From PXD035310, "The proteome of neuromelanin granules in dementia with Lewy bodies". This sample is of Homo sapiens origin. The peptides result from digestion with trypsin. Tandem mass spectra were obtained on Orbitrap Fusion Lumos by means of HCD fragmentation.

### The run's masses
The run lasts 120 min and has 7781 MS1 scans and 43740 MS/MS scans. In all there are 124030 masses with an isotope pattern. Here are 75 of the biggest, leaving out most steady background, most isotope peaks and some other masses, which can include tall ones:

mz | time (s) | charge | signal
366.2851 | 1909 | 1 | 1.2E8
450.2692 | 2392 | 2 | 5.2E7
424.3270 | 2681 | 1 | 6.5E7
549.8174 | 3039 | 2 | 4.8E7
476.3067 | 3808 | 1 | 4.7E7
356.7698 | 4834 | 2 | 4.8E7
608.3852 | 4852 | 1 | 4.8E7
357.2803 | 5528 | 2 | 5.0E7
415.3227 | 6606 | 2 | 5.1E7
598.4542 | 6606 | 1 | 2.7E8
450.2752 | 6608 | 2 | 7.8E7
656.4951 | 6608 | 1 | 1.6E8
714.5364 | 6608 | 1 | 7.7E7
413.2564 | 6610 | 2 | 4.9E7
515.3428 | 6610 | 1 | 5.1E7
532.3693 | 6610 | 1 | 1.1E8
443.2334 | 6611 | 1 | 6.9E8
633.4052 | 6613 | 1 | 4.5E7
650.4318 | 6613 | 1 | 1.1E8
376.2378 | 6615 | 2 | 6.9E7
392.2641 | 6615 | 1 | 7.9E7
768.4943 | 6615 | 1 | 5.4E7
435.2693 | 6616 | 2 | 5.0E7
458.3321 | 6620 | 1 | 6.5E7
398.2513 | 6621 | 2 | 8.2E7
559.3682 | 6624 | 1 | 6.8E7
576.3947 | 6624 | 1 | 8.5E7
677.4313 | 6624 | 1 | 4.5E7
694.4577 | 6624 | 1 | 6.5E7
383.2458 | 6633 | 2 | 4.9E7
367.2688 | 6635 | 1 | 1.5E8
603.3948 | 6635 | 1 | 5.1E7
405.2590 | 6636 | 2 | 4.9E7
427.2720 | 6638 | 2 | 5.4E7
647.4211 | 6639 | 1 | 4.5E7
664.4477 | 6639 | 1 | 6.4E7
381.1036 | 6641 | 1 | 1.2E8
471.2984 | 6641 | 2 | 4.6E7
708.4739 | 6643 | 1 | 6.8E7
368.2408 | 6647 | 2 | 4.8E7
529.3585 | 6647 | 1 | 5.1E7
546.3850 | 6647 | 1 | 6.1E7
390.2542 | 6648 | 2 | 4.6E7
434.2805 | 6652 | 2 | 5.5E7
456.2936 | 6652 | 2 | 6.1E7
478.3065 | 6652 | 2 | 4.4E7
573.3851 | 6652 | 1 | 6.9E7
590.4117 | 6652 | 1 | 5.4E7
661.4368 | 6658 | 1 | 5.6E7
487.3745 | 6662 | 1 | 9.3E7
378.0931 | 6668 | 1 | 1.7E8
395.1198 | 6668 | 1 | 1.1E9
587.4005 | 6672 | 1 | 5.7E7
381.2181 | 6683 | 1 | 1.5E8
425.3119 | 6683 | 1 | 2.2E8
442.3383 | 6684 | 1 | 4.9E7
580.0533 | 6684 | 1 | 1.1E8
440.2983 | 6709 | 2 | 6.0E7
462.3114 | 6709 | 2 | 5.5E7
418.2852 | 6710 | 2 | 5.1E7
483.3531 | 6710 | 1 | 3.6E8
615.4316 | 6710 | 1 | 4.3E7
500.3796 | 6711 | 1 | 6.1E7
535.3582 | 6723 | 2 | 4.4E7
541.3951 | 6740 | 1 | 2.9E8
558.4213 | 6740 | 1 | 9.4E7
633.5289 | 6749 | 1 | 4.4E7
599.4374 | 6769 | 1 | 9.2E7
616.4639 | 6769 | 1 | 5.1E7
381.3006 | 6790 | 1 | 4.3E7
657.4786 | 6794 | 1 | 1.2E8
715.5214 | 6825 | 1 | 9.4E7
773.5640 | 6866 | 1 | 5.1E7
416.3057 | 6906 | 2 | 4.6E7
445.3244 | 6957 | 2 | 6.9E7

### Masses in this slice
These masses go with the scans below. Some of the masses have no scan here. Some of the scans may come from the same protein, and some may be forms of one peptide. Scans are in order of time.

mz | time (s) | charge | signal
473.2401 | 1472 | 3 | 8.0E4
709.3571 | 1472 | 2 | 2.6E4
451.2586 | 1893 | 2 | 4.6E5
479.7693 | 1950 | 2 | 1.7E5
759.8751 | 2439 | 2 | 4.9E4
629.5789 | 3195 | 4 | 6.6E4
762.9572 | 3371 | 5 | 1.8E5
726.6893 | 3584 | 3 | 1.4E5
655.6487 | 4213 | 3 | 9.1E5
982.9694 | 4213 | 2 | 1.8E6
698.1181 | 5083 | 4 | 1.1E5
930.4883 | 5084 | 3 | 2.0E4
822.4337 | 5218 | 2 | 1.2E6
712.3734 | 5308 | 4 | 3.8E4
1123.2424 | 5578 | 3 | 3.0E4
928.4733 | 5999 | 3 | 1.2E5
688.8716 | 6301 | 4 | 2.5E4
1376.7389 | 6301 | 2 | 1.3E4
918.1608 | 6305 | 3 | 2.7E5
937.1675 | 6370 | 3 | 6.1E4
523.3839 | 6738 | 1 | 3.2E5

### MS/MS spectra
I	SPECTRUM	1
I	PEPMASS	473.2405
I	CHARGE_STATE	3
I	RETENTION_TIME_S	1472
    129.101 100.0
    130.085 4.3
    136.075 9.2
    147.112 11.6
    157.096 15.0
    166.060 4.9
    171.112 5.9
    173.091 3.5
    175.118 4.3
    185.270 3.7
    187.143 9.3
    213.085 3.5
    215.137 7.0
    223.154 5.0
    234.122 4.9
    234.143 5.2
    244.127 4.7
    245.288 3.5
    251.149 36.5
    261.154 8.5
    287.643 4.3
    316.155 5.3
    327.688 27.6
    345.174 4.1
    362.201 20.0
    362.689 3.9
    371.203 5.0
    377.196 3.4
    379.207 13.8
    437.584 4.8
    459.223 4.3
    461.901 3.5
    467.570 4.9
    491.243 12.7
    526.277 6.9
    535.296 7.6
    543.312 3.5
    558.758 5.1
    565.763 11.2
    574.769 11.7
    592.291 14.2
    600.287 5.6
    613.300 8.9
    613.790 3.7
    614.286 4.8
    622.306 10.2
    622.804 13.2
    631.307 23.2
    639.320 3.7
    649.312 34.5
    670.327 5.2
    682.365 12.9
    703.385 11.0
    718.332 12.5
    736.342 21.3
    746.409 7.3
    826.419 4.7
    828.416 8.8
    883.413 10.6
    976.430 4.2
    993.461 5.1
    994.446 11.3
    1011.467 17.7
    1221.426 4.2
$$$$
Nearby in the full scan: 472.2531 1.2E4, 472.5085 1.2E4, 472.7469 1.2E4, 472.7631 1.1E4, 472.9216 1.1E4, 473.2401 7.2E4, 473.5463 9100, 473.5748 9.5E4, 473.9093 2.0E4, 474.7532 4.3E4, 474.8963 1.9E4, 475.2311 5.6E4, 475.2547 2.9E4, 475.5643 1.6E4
Proposed sequence: GVLHQFSGTETNK
Reliability: 0.99
From: Adenylate kinase 4, mitochondrial (AK4, P27144)
Fragment assignments:
- y1 +K, 147.112
- y2 +N, 261.154
- y3 +T, 362.201
- y4 +E, 491.243
- y5 +T, 592.291
- y6 +G, 649.312
- y7 +S, 736.342
- y8 +F, 883.413
- y9 +Q, 1011.467
- y10^2 +H, 574.769
- y11^2 +L, 631.307
- b2 +GV, 157.096
- b5 +LHQ, 535.296
- b6 +F, 682.365
- b8 +SG, 826.419
- y1-NH3, 130.085
- y2-NH3, 244.127
- y3-NH3, 345.174
- y3-NH3^2, 173.091
- y5-H2O^2, 287.643
- y6-H2O^2, 316.155
- y7-H2O, 718.332
- y9-H2O, 993.461
- y9-NH3, 994.446
- y10-H2O^2, 565.763
- y11-H2O^2, 622.306
- a2, 129.101
- int. LH-CO, 223.154
- int. LH, 251.149
- int. LHQ, 379.207
- int. LHQF, 526.277
- y11-H2O^2+i, 622.804

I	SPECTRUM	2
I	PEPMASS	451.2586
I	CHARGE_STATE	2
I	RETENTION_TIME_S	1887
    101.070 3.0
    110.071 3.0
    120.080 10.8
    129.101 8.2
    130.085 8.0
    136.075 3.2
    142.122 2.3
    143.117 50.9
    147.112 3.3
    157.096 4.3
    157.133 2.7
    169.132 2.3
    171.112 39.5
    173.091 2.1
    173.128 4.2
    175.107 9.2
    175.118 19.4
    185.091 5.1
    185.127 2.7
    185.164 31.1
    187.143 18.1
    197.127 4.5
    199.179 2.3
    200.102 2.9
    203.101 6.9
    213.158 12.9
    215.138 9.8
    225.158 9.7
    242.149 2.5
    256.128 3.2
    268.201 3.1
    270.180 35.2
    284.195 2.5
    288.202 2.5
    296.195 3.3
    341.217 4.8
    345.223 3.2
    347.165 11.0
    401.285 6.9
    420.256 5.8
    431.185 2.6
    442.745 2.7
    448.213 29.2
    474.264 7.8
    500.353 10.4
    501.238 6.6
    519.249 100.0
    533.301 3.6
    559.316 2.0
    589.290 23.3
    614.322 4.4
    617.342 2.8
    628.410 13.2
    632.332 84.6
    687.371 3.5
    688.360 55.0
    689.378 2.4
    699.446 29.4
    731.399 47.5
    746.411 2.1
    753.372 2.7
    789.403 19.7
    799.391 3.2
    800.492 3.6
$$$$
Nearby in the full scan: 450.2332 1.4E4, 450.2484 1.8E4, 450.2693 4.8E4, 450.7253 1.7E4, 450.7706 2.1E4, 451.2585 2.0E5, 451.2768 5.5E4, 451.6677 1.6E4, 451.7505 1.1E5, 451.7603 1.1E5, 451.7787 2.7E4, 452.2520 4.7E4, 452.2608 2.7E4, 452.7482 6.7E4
Proposed sequence: GIVIATGDR
Reliability: 0.99
From: Sodium/potassium-transporting ATPase subunit alpha-2 (ATP1A2, P50993)
Fragment assignments:
- y1 +R, 175.118
- y3 +GD, 347.165
- y4 +T, 448.213
- y5 +A, 519.249
- y6 +I, 632.332
- y7 +V, 731.399
- b2 +GI, 171.112
- b3 +V, 270.180
- y4-NH3, 431.185
- y5-H2O, 501.238
- y6-H2O, 614.322
- a2, 143.117
- prec-NH3^2, 442.745
- int. IA-CO, 157.133
- int. AT, 173.091
- int. IA, 185.127
- int. IV-CO, 185.164
- int. IV, 213.158
- int. VIA, 284.195

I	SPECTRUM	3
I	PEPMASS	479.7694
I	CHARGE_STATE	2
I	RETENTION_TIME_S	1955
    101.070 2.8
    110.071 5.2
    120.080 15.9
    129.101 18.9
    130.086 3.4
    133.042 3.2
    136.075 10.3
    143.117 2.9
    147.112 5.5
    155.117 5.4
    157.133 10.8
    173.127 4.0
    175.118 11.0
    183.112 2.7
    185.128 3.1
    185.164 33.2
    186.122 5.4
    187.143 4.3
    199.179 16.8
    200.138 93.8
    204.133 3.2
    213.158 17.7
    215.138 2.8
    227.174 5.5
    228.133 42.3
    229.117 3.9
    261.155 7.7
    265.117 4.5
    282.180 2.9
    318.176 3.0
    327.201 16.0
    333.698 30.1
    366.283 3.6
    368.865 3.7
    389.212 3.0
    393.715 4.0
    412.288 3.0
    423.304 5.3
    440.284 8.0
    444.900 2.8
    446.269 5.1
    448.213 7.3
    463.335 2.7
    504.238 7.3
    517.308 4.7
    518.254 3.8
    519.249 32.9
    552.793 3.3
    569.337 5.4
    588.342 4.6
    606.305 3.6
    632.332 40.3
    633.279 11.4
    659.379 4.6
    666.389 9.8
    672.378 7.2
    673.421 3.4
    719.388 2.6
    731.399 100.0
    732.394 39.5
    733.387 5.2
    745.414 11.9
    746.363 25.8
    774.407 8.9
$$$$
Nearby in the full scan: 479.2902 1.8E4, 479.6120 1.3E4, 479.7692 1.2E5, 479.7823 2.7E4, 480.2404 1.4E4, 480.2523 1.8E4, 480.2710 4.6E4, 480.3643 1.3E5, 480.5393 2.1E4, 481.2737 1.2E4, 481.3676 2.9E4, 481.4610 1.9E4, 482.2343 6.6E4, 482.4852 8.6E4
Relative to scan 2, the neutral mass is about 57.02 Da heavier. The peaks in common include that scan's y1, y4, y5, y6 and y7. Shifted by that mass: that scan's b2 to 228.133, b3 to 327.201.
Proposed sequence: (cam)-GIVIATGDR
Reliability: 0.70
From: Sodium/potassium-transporting ATPase subunit alpha-2 (ATP1A2, P50993), if the peptide is right
Fragment assignments:
- y1 +R, 175.118
- y4 +TGD, 448.213
- y5 +A, 519.249
- y6 +I, 632.332
- y7 +V, 731.399
- b2 +(cam)-GI, 228.133
- b3 +V, 327.201
- b4 +I, 440.284
- a2, 200.138
- a4, 412.288
- int. IA-CO, 157.133
- int. IA, 185.128
- int. IV-CO, 185.164
- int. IV, 213.158

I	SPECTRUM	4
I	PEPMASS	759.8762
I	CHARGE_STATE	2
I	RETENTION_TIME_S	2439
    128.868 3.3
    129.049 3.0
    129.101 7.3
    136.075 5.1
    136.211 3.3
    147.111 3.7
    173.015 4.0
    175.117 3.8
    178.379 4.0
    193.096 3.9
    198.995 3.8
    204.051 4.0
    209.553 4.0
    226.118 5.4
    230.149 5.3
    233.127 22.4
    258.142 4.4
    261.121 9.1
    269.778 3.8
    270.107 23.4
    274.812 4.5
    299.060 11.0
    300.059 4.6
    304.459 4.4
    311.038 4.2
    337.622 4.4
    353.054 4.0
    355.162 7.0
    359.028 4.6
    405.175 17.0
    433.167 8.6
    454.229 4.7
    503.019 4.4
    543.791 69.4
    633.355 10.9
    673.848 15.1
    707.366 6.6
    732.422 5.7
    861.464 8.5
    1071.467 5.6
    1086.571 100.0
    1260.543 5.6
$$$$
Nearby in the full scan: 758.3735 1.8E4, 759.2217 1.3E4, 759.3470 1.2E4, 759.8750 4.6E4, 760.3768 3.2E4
Proposed sequence: GDPYPQEVSATVQK
Reliability: 0.99
From: Ferrochelatase, mitochondrial (FECH, P22830)
Fragment assignments:
- y1 +K, 147.111
- y6, 633.355
- y7 +V, 732.422
- y8 +E, 861.464
- y10 +PQ, 1086.571
- y10^2, 543.791
- y12^2 +PY, 673.848
- b3 +GDP, 270.107
- b4 +Y, 433.167
- y1-H2O, 129.101
- y2-NH3, 258.142
- a4, 405.175
- int. PQ, 226.118
- int. PY-CO, 233.127
- int. PY, 261.121
- int. PQE, 355.162
- int. PQEV, 454.229
- Imm-Y, 136.075

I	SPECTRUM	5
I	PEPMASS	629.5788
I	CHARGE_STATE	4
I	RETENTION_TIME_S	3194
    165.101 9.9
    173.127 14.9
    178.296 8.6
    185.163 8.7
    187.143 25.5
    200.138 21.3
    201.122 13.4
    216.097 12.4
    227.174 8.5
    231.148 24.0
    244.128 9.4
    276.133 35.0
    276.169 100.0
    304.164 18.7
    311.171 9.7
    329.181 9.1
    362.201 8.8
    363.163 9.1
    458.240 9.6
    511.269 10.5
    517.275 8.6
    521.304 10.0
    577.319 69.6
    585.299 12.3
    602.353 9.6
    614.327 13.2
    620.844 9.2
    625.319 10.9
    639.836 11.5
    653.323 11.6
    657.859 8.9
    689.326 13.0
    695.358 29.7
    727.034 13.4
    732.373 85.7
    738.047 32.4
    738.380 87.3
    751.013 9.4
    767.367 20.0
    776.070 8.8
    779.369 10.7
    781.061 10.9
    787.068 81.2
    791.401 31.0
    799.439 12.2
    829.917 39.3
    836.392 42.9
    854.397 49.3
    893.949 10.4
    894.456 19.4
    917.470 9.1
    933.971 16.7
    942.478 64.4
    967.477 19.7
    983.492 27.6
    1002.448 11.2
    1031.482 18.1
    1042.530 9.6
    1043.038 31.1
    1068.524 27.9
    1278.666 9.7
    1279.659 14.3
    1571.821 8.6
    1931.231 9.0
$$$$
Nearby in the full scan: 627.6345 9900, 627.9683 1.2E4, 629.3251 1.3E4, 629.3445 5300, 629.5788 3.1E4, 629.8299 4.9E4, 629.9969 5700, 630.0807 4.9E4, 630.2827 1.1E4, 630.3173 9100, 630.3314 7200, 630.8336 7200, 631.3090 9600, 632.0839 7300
Proposed sequence: (cam)-VFQSLPHENKPLTLSNYQTNK
Reliability: 0.80
From: Cystatin-B (CSTB, P04080), if the peptide is right
Fragment assignments:
- y3 +TNK, 362.201
- y5 +YQ, 653.323
- y6 +N, 767.367
- y7 +S, 854.397
- y8 +L, 967.477
- y9 +T, 1068.524
- y11 +PL, 1278.666
- y11^2, 639.836
- y15^2, 893.949
- y16^2 +P, 942.478
- y18^2 +SL, 1042.530
- y18^3, 695.358
- y19^3 +Q, 738.047
- y20^3 +F, 787.068
- b2 +(cam)-VF, 304.164
- y2-NH3, 244.128
- y7-H2O, 836.392
- y16-NH3^2, 933.971
- b5-H2O, 614.327
- a2, 276.169
- prec-NH3^4, 625.319
- int. SL-CO, 173.127
- int. SL, 201.122
- int. QS, 216.097
- int. FQ, 276.133
- int. QSL-H2O, 311.171
- int. QSL, 329.181
- int. FQS, 363.163
- y15^2+i, 894.456
- y11+i, 1279.659

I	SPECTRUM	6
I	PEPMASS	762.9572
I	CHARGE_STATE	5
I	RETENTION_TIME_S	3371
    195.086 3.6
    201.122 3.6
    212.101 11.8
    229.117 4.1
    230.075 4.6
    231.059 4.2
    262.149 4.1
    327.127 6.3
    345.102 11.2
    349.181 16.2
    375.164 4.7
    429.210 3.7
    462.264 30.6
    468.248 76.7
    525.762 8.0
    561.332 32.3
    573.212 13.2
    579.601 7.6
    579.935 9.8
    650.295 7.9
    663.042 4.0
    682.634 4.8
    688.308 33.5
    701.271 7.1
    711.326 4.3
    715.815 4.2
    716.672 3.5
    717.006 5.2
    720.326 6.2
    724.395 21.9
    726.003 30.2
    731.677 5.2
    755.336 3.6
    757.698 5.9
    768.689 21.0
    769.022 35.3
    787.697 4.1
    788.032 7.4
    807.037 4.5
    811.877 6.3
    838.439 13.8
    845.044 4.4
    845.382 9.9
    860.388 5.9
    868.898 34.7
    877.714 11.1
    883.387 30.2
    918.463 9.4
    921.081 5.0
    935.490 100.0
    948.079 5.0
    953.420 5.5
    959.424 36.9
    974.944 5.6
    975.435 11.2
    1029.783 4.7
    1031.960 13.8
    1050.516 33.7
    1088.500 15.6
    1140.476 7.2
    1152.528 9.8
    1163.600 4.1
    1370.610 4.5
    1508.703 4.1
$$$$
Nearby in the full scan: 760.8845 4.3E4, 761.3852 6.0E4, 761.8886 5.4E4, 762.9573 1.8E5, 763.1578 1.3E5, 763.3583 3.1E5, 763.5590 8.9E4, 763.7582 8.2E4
Proposed sequence: HGGYKPSDEH(cam)KTDLNPDNLQGGDDLDPNYVLSSR
Reliability: 0.20
Alternatives: (cam)-HGGYKPSDEHKTDLNPDNLQGGDDLDPNYVLSSR, 0.15; H(cam)GGYKPSDEHKTDLNPDNLQGGDDLDPNYVLSSR, 0.10; HGGYKPSDEHK(cam)TDLNPDNLQGGDDLDPNYVLSSR, 0.05
These differ only in where the modification sits.
From: Creatine kinase B-type (CKB, P12277), if the peptide is right
Fragment assignments (best match):
- y2 +SR, 262.149
- y3 +S, 349.181
- y4 +L, 462.264
- y5 +V, 561.332
- y6 +Y, 724.395
- y7 +N, 838.439
- y8 +P, 935.490
- y8^2, 468.248
- y9 +D, 1050.516
- y9^2, 525.762
- y10 +L, 1163.600
- b2 +HG, 195.086
- b13^2, 755.336
- b14^2 +L, 811.877
- b15^2 +N, 868.898
- b15^3, 579.601
- b17^2 +PD, 974.944
- b17^3, 650.295
- b18^2 +N, 1031.960
- b18^3, 688.308
- b19^2 +L, 1088.500
- b19^3, 726.003
- b20^2 +Q, 1152.528
- b20^3, 768.689
- b21^3 +G, 787.697
- b23^3 +GD, 845.044
- b24^3 +D, 883.387
- b25^3 +L, 921.081
- b26^3 +D, 959.424
- b28^3 +PN, 1029.783
- y8-NH3, 918.463
- b15-NH3^2, 860.388
- int. LS, 201.122
- int. NP, 212.101
- int. DL, 229.117
- int. DN, 230.075
- int. DD, 231.059
- int. NPD, 327.127
- int. GGDD, 345.102
- int. PNY, 375.164
- b15^3+i, 579.935
- b20^3+i, 769.022
- b21^3+i, 788.032
- b23^3+i, 845.382

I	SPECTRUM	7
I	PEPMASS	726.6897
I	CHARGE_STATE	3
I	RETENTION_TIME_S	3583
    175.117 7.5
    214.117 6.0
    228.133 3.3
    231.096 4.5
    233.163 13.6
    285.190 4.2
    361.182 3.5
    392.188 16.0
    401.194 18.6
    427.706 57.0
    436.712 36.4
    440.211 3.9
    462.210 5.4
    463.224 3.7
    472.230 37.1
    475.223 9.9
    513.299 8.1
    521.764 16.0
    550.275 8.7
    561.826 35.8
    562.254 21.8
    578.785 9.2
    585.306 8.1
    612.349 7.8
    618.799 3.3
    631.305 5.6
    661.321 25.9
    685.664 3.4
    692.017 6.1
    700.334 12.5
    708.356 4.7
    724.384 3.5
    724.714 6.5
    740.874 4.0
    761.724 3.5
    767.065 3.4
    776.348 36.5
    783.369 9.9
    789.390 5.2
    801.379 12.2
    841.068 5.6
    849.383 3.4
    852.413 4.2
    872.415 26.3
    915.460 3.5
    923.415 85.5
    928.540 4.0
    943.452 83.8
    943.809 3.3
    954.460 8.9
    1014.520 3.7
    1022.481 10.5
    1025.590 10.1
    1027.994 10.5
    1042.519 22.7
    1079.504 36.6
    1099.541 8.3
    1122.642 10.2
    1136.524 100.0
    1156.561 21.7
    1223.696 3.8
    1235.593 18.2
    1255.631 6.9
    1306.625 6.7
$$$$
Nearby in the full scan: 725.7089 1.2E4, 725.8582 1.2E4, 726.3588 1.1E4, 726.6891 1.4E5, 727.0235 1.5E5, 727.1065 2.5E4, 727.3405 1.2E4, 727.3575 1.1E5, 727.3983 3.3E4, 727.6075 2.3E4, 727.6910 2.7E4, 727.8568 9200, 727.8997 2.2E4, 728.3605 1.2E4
Proposed sequence: (cam)-RGTGGVDTAAVGGVFDVSNADR
Reliability: 0.45
From: Creatine kinase B-type (CKB, P12277), if the peptide is right
Fragment assignments:
- y1 +R, 175.117
- y3 +AD, 361.182
- y4 +N, 475.223
- y5 +S, 562.254
- y6 +V, 661.321
- y7 +D, 776.348
- y8 +F, 923.415
- y8^2, 462.210
- y9 +V, 1022.481
- y10 +G, 1079.504
- y11 +G, 1136.524
- y12 +V, 1235.593
- y13 +A, 1306.625
- y20^2, 954.460
- b6, 585.306
- b7 +D, 700.334
- b8 +T, 801.379
- b8^2, 401.194
- b9 +A, 872.415
- b9^2, 436.712
- b10 +A, 943.452
- b10^2, 472.230
- b11 +V, 1042.519
- b11^2, 521.764
- b12 +G, 1099.541
- b12^2, 550.275
- b13 +G, 1156.561
- b13^2, 578.785
- b14 +V, 1255.631
- b18^2, 852.413
- b8-H2O, 783.369
- b8-H2O^2, 392.188
- b9-H2O^2, 427.706
- b10-H2O^2, 463.224
- a10, 915.460
- a11, 1014.520
- int. GGV, 214.117
- int. AVG, 228.133

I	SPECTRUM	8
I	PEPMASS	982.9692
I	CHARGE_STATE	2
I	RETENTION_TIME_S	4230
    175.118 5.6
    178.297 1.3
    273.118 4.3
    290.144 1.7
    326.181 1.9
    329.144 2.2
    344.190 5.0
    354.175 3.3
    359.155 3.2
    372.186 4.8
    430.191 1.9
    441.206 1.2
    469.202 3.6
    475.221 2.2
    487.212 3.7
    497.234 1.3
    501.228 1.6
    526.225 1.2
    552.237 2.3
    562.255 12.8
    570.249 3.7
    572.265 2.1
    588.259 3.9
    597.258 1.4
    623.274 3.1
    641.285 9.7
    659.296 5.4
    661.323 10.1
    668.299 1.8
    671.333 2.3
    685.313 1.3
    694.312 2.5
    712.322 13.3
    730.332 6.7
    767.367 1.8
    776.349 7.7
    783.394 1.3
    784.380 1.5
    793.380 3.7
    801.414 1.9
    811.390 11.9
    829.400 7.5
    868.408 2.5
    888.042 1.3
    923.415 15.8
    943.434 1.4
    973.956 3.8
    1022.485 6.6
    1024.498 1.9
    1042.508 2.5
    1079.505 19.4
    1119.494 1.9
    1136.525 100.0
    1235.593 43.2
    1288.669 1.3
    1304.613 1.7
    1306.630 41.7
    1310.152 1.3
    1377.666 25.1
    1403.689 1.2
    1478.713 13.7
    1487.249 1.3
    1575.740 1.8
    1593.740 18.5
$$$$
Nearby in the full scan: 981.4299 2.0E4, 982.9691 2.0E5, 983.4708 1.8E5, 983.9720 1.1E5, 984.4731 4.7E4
Proposed sequence: GTGGVDTAAVGGVFDVSNADR
Reliability: 0.99
From: Creatine kinase B-type (CKB, P12277)
Fragment assignments:
- y1 +R, 175.118
- y2 +D, 290.144
- y4 +NA, 475.221
- y5 +S, 562.255
- y6 +V, 661.323
- y7 +D, 776.349
- y8 +F, 923.415
- y9 +V, 1022.485
- y10 +G, 1079.505
- y11 +G, 1136.525
- y12 +V, 1235.593
- y13 +A, 1306.630
- y14 +A, 1377.666
- y15 +T, 1478.713
- y16 +D, 1593.740
- b4, 273.118
- b5 +V, 372.186
- b6 +D, 487.212
- b7 +T, 588.259
- b8 +A, 659.296
- b9 +A, 730.332
- b10 +V, 829.400
- b12 +GG, 943.434
- b13 +V, 1042.508
- b15 +FD, 1304.613
- y11-NH3, 1119.494
- y16-H2O, 1575.740
- b5-H2O, 354.175
- b6-H2O, 469.202
- b7-H2O, 570.249
- b8-H2O, 641.285
- b9-H2O, 712.322
- b10-H2O, 811.390
- b11-H2O, 868.408
- b13-H2O, 1024.498
- a5, 344.190
- prec-H2O^2, 973.956
- int. GGVD, 329.144
- int. DTAA, 359.155

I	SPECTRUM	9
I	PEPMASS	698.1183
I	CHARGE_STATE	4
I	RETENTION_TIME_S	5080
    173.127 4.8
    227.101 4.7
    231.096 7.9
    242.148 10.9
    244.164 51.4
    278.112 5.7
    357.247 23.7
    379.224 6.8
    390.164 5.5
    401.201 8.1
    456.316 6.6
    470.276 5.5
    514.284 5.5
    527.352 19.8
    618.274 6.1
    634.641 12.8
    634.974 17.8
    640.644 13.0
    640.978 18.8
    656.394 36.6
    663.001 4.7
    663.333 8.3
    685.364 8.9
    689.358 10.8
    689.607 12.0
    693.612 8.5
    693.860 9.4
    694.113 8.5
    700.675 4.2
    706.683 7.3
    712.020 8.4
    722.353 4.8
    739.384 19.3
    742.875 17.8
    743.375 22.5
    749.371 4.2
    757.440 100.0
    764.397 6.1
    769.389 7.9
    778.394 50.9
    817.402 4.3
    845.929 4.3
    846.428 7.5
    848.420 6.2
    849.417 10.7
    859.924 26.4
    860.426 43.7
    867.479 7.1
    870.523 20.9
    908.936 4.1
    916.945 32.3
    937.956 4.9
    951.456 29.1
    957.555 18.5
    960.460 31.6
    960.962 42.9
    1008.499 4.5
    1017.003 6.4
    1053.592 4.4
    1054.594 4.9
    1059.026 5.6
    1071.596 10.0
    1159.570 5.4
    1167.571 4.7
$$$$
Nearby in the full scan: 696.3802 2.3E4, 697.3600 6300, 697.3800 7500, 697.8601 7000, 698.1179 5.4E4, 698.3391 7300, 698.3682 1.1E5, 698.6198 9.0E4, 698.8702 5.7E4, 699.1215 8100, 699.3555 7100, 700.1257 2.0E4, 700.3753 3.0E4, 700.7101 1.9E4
Proposed sequence: IQFHNVKPEYLDAYNSLTEAVLPK
Reliability: 0.99
From: Protein NipSnap homolog 1 (NIPSNAP1, Q9BPW8)
Fragment assignments:
- y2 +PK, 244.164
- y3 +L, 357.247
- y4 +V, 456.316
- y5 +A, 527.352
- y6 +E, 656.394
- y7 +T, 757.440
- y7^2, 379.224
- y8 +L, 870.523
- y9 +S, 957.555
- y10 +N, 1071.596
- b2 +IQ, 242.148
- b6, 739.384
- b7 +K, 867.479
- b11^2, 685.364
- b12^2 +D, 742.875
- b13^2 +A, 778.394
- b14^2 +Y, 859.924
- b15^2 +N, 916.945
- b16^2 +S, 960.460
- b16^3, 640.644
- b17^2 +L, 1017.003
- b18^3 +T, 712.020
- b20^2 +EA, 1167.571
- y9-H2O^2, 470.276
- y10-H2O, 1053.592
- b6-NH3, 722.353
- b13-H2O^2, 769.389
- b16-H2O^2, 951.456
- prec-H2O^4, 693.612
- prec-NH3^4, 693.860
- int. PE, 227.101
- int. TE, 231.096
- int. YN, 278.112
- int. PEY, 390.164
- int. TEAV, 401.201
- int. PEYLD, 618.274
- b16^3+i, 640.978
- prec-NH3^4+i, 694.113
- b12^2+i, 743.375
- b14^2+i, 860.426
- b16^2+i, 960.962
- y10-H2O+i, 1054.594

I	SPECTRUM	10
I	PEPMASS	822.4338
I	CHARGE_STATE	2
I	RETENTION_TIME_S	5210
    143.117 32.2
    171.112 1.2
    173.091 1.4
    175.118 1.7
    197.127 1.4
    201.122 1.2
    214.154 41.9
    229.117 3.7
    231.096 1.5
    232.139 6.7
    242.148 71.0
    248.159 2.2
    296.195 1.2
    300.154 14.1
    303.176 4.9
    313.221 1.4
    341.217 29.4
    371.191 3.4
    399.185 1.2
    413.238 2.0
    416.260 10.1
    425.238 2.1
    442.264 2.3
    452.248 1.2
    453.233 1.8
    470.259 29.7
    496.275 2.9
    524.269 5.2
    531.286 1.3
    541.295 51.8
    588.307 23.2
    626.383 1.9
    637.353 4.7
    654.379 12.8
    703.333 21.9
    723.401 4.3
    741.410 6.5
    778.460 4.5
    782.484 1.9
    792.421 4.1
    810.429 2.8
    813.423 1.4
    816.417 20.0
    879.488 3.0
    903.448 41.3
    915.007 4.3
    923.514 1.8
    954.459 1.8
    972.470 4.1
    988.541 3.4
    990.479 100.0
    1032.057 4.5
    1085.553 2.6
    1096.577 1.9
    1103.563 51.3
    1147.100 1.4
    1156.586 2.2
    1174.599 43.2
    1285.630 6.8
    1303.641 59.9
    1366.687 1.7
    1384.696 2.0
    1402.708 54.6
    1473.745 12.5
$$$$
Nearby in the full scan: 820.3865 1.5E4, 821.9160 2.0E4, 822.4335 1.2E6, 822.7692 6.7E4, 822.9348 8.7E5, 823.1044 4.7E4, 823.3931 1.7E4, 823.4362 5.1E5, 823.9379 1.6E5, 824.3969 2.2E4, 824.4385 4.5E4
Proposed sequence: (cam)-LAVEALSSLDGDLAGR
Reliability: 0.50
From: Creatine kinase B-type (CKB, P12277), if the peptide is right
Fragment assignments:
- y1 +R, 175.118
- y2 +G, 232.139
- y3 +A, 303.176
- y4 +L, 416.260
- y5 +D, 531.286
- y6 +G, 588.307
- y7 +D, 703.333
- y8 +L, 816.417
- y9 +S, 903.448
- y10 +S, 990.479
- y11 +L, 1103.563
- y12 +A, 1174.599
- y13 +E, 1303.641
- y14 +V, 1402.708
- y15 +A, 1473.745
- b1 +(cam)-L, 171.112
- b2 +A, 242.148
- b3 +V, 341.217
- b4 +E, 470.259
- b5 +A, 541.295
- b6 +L, 654.379
- b7 +S, 741.410
- y10-H2O, 972.470
- y11-H2O, 1085.553
- y12-H2O, 1156.586
- y13-H2O, 1285.630
- y14-H2O, 1384.696
- b4-H2O, 452.248
- b7-H2O, 723.401
- b8-H2O, 810.429
- b9-H2O, 923.514
- a1, 143.117
- a2, 214.154
- a3, 313.221
- a4, 442.264
- a6, 626.383
- prec-H2O^2, 813.423
- int. LS, 201.122
- int. VE, 229.117
- int. AVE, 300.154
- int. AVEA, 371.191
- int. VEAL, 413.238

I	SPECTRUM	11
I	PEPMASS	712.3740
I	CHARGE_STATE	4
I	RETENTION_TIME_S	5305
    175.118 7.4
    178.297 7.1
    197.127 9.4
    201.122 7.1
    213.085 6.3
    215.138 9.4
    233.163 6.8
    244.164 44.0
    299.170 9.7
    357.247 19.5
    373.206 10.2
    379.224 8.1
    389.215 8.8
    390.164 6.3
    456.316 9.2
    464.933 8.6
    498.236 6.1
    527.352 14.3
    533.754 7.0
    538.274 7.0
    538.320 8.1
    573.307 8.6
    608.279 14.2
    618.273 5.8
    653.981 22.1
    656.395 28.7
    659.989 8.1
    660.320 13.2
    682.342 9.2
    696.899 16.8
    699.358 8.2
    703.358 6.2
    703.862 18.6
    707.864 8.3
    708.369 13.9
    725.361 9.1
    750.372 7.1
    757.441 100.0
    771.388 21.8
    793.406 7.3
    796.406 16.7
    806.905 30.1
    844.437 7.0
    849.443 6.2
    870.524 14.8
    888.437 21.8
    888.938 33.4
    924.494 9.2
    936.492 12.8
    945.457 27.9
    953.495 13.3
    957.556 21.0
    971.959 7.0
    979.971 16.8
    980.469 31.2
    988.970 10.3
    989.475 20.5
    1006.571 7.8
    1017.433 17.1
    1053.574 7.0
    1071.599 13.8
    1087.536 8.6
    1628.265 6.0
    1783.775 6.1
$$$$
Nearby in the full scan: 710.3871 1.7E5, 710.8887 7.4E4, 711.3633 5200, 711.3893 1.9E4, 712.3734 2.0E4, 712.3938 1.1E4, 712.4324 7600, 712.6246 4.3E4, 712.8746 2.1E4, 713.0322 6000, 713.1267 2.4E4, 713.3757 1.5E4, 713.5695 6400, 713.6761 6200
Against scan 9, the neutral mass is about 57.02 Da heavier. Shared peaks include that scan's y4, y5, y6, y7, y7^2, y8, y9 and y10. Shifted by that mass, divided by the ion's charge: that scan's b2 to 299.170, b6 to 796.406, b7 to 924.494, b12^2 to 771.388, b13^2 to 806.905.
Proposed sequence: (cam)-IQFHNVKPEYLDAYNSLTEAVLPK
Reliability: 0.70
From: Protein NipSnap homolog 1 (NIPSNAP1, Q9BPW8), if the peptide is right
Fragment assignments:
- y2 +PK, 244.164
- y3 +L, 357.247
- y4 +V, 456.316
- y5 +A, 527.352
- y6 +E, 656.395
- y7 +T, 757.441
- y7^2, 379.224
- y8 +L, 870.524
- y9 +S, 957.556
- y10 +N, 1071.599
- b2 +(cam)-IQ, 299.170
- b6, 796.406
- b7 +K, 924.494
- b12^2, 771.388
- b13^2 +A, 806.905
- b13^3, 538.274
- b14^2 +Y, 888.437
- b15^2 +N, 945.457
- b16^2 +S, 988.970
- b16-H2O^2, 979.971
- b16-NH3^2, 980.469
- prec-H2O^4, 707.864
- int. LT-H2O, 197.127
- int. SL, 201.122
- int. LT, 215.138
- int. PEY, 390.164
- int. PEYLD, 618.273
- b14^2+i, 888.938
- b16^2+i, 989.475

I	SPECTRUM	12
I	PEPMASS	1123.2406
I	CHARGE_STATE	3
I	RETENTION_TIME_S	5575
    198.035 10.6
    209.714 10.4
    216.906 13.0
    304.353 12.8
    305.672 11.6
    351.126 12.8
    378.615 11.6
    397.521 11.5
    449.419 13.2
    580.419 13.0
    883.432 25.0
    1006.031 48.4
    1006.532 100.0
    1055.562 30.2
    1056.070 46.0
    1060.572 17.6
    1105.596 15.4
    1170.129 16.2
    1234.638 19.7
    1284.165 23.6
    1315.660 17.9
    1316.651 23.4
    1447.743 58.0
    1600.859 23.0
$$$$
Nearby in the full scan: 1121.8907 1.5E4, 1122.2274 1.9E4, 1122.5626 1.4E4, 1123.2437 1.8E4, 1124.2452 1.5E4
Proposed sequence: AATTEPTEVEEVVPALEPTETLLSEKEIN(deam)AR
Reliability: 0.50
From: Bcl-2-like protein 13 (BCL2L13, Q9BXK5), if the peptide is right
Fragment assignments:
- y9, 1060.572
- y18^2, 1006.532
- y19^2 +V, 1056.070
- y20^2 +V, 1105.596
- y21^2 +E, 1170.129
- y22^2 +E, 1234.638
- y23^2 +V, 1284.165
- b27^2, 1447.743

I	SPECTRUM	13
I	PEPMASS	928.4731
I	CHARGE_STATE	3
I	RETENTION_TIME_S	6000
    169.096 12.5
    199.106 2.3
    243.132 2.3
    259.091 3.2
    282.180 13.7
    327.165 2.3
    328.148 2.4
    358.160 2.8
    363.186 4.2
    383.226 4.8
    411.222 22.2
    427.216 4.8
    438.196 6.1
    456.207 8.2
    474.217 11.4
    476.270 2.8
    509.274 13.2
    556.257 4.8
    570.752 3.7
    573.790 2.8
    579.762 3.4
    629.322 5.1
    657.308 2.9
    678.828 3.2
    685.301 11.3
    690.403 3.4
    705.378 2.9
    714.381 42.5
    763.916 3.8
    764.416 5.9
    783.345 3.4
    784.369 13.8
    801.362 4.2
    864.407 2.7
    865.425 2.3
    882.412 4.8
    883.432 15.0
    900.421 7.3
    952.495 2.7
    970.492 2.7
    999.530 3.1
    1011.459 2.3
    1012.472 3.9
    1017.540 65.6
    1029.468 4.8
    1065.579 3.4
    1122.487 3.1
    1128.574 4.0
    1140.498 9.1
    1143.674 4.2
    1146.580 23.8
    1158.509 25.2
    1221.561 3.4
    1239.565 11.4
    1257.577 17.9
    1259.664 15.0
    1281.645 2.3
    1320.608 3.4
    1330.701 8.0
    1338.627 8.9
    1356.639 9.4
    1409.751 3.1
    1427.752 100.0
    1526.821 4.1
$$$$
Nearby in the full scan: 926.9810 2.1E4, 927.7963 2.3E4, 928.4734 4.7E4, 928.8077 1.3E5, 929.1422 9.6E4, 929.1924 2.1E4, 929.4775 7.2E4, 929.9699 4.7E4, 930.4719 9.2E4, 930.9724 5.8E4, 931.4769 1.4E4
Proposed sequence: AATTEPTEVEEVVPALEPTETLLSEK
Reliability: 0.99
From: Bcl-2-like protein 13 (BCL2L13, Q9BXK5)
Fragment assignments:
- y3 +SEK, 363.186
- y4 +L, 476.270
- y6 +TL, 690.403
- y9 +PTE, 1017.540
- y9^2, 509.274
- y10 +E, 1146.580
- y10^2, 573.790
- y11 +L, 1259.664
- y12 +A, 1330.701
- y13 +P, 1427.752
- y13^2, 714.381
- y14 +V, 1526.821
- y14^2, 763.916
- b5, 474.217
- b8 +PTE, 801.362
- b9 +V, 900.421
- b10 +E, 1029.468
- b11 +E, 1158.509
- b12 +V, 1257.577
- b13 +V, 1356.639
- y9-H2O, 999.530
- y10-H2O, 1128.574
- y13-H2O, 1409.751
- y13-H2O^2, 705.378
- b4-H2O, 327.165
- b5-H2O, 456.207
- b8-H2O, 783.345
- b9-H2O, 882.412
- b10-H2O, 1011.459
- b11-H2O, 1140.498
- b12-H2O, 1239.565
- b13-H2O, 1338.627
- int. PA, 169.096
- int. PT, 199.106
- int. LE, 243.132
- int. EE, 259.091
- int. PAL, 282.180
- int. TEP, 328.148
- int. EVE, 358.160
- int. PALE, 411.222
- int. PTEV, 427.216
- int. PTEVE, 556.257
- int. PTEVEE, 685.301
- y14^2+i, 764.416

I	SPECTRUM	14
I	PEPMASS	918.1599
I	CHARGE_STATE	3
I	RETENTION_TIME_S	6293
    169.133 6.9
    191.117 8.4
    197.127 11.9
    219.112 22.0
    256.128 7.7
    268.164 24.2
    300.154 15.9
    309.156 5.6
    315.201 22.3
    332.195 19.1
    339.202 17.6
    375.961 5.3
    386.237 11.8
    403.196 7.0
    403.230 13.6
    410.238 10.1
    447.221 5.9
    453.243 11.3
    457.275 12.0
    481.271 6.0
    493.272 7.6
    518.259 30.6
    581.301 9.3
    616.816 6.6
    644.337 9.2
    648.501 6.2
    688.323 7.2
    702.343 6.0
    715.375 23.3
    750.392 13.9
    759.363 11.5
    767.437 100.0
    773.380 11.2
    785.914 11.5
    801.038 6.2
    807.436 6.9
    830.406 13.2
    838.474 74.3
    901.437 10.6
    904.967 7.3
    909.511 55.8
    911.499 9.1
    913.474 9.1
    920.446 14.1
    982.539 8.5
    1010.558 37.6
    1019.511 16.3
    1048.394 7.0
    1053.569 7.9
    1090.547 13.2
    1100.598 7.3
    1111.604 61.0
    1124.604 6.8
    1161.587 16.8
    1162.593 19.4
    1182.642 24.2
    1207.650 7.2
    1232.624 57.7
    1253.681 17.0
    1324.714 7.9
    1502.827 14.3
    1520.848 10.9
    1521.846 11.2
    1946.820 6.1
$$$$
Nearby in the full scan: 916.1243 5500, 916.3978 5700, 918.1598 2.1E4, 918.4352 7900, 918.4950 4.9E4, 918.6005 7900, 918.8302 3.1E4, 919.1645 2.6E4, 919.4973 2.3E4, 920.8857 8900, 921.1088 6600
Proposed sequence: AFLADPSAFVAAAPVAAATTAAPAAAAAPAK
Reliability: 0.99
From: Large ribosomal subunit protein uL10 (RPLP0, P05388)
Fragment assignments:
- y3 +PAK, 315.201
- y4 +A, 386.237
- y5 +A, 457.275
- y9, 767.437
- y10 +A, 838.474
- y11 +A, 909.511
- y12 +T, 1010.558
- y13 +T, 1111.604
- y14 +A, 1182.642
- y15 +A, 1253.681
- y16 +A, 1324.714
- y18 +PV, 1520.848
- b2 +AF, 219.112
- b3 +L, 332.195
- b4 +A, 403.230
- b5 +D, 518.259
- b7 +PS, 702.343
- b8 +A, 773.380
- b9 +F, 920.446
- b10 +V, 1019.511
- b11 +A, 1090.547
- b12 +A, 1161.587
- b13 +A, 1232.624
- y18-H2O, 1502.827
- a2, 191.117
- int. PV-CO, 169.133
- int. PV, 197.127
- int. PSA, 256.128
- int. APV, 268.164
- int. LAD, 300.154
- int. AAPV, 339.202
- int. PSAF, 403.196
- int. PVAAA, 410.238
- int. FLAD, 447.221
- int. PAAAAA, 453.243
- b12+i, 1162.593
- y18+i, 1521.846

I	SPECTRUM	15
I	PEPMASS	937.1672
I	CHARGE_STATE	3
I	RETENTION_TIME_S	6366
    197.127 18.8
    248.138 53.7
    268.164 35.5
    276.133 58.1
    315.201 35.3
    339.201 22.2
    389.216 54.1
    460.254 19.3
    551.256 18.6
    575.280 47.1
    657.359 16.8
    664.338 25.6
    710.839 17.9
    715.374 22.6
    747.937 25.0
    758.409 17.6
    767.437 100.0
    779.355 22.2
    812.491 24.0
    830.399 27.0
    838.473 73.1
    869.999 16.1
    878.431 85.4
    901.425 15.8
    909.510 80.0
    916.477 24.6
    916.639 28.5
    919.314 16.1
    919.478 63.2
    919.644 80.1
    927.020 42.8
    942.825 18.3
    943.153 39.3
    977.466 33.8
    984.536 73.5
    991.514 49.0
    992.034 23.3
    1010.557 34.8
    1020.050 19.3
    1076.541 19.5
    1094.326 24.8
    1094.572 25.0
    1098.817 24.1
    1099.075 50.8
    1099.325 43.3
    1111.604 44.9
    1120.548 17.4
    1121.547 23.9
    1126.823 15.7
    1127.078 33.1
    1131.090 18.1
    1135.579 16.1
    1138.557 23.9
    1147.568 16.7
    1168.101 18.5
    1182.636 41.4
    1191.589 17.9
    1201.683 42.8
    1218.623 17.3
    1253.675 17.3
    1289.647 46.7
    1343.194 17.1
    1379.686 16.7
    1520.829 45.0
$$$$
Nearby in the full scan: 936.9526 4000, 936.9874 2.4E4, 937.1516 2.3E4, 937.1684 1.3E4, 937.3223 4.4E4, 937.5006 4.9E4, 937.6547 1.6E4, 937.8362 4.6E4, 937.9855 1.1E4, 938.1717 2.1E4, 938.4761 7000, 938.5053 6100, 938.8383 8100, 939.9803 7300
Compared with scan 14, this peptide measures about 57.02 Da heavier. The peaks in common include that scan's y9, y10, y11, y12, y13, y14, y15 and y18. Shifted by that mass: that scan's b2 to 276.133, b3 to 389.216, b4 to 460.254, b5 to 575.280, b8 to 830.399.
Proposed sequence: (cam)-AFLADPSAFVAAAPVAAATTAAPAAAAAPAK
Reliability: 0.70
From: Large ribosomal subunit protein uL10 (RPLP0, P05388), if the peptide is right
Fragment assignments:
- y3 +PAK, 315.201
- y9, 767.437
- y10 +A, 838.473
- y11 +A, 909.510
- y12 +T, 1010.557
- y13 +T, 1111.604
- y14 +A, 1182.636
- y15 +A, 1253.675
- y18 +PVA, 1520.829
- b2 +(cam)-AF, 276.133
- b3 +L, 389.216
- b4 +A, 460.254
- b5 +D, 575.280
- b8 +PSA, 830.399
- b9 +F, 977.466
- b10 +V, 1076.541
- b11 +A, 1147.568
- b13 +AA, 1289.647
- y13-NH3, 1094.572
- a2, 248.138
- int. PV, 197.127
- int. APV, 268.164
- int. AAPV, 339.201

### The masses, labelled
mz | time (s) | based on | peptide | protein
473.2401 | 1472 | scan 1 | GVLHQFSGTETNK | AK4
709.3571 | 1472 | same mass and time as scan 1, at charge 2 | GVLHQFSGTETNK | AK4
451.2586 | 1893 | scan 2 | GIVIATGDR | ATP1A2
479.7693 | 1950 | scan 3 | (cam)-GIVIATGDR (uncertain) | ATP1A2, if the peptide is right
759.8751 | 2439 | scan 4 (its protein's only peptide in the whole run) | GDPYPQEVSATVQK | FECH (rests on one peptide)
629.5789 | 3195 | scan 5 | (cam)-VFQSLPHENKPLTLSNYQTNK (uncertain) | CSTB, if the peptide is right
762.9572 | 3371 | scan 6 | HGGYKPSDEH(cam)KTDLNPDNLQGGDDLDPNYVLSSR (only a guess) | CKB, if the peptide is right
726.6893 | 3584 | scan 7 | (cam)-RGTGGVDTAAVGGVFDVSNADR (only a guess) | CKB, if the peptide is right
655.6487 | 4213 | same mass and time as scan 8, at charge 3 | GTGGVDTAAVGGVFDVSNADR | CKB
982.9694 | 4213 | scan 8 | GTGGVDTAAVGGVFDVSNADR | CKB
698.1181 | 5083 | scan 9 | IQFHNVKPEYLDAYNSLTEAVLPK | NIPSNAP1
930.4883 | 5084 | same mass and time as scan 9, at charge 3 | IQFHNVKPEYLDAYNSLTEAVLPK | NIPSNAP1
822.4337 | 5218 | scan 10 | (cam)-LAVEALSSLDGDLAGR (uncertain) | CKB, if the peptide is right
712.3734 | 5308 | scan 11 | (cam)-IQFHNVKPEYLDAYNSLTEAVLPK (uncertain) | NIPSNAP1, if the peptide is right
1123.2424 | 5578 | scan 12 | AATTEPTEVEEVVPALEPTETLLSEKEIN(deam)AR (uncertain) | BCL2L13, if the peptide is right
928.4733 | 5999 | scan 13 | AATTEPTEVEEVVPALEPTETLLSEK | BCL2L13
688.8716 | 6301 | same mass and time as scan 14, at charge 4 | AFLADPSAFVAAAPVAAATTAAPAAAAAPAK | RPLP0
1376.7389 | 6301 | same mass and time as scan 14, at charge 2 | AFLADPSAFVAAAPVAAATTAAPAAAAAPAK | RPLP0
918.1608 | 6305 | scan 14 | AFLADPSAFVAAAPVAAATTAAPAAAAAPAK | RPLP0
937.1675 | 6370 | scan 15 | (cam)-AFLADPSAFVAAAPVAAATTAAPAAAAAPAK (uncertain) | RPLP0, if the peptide is right
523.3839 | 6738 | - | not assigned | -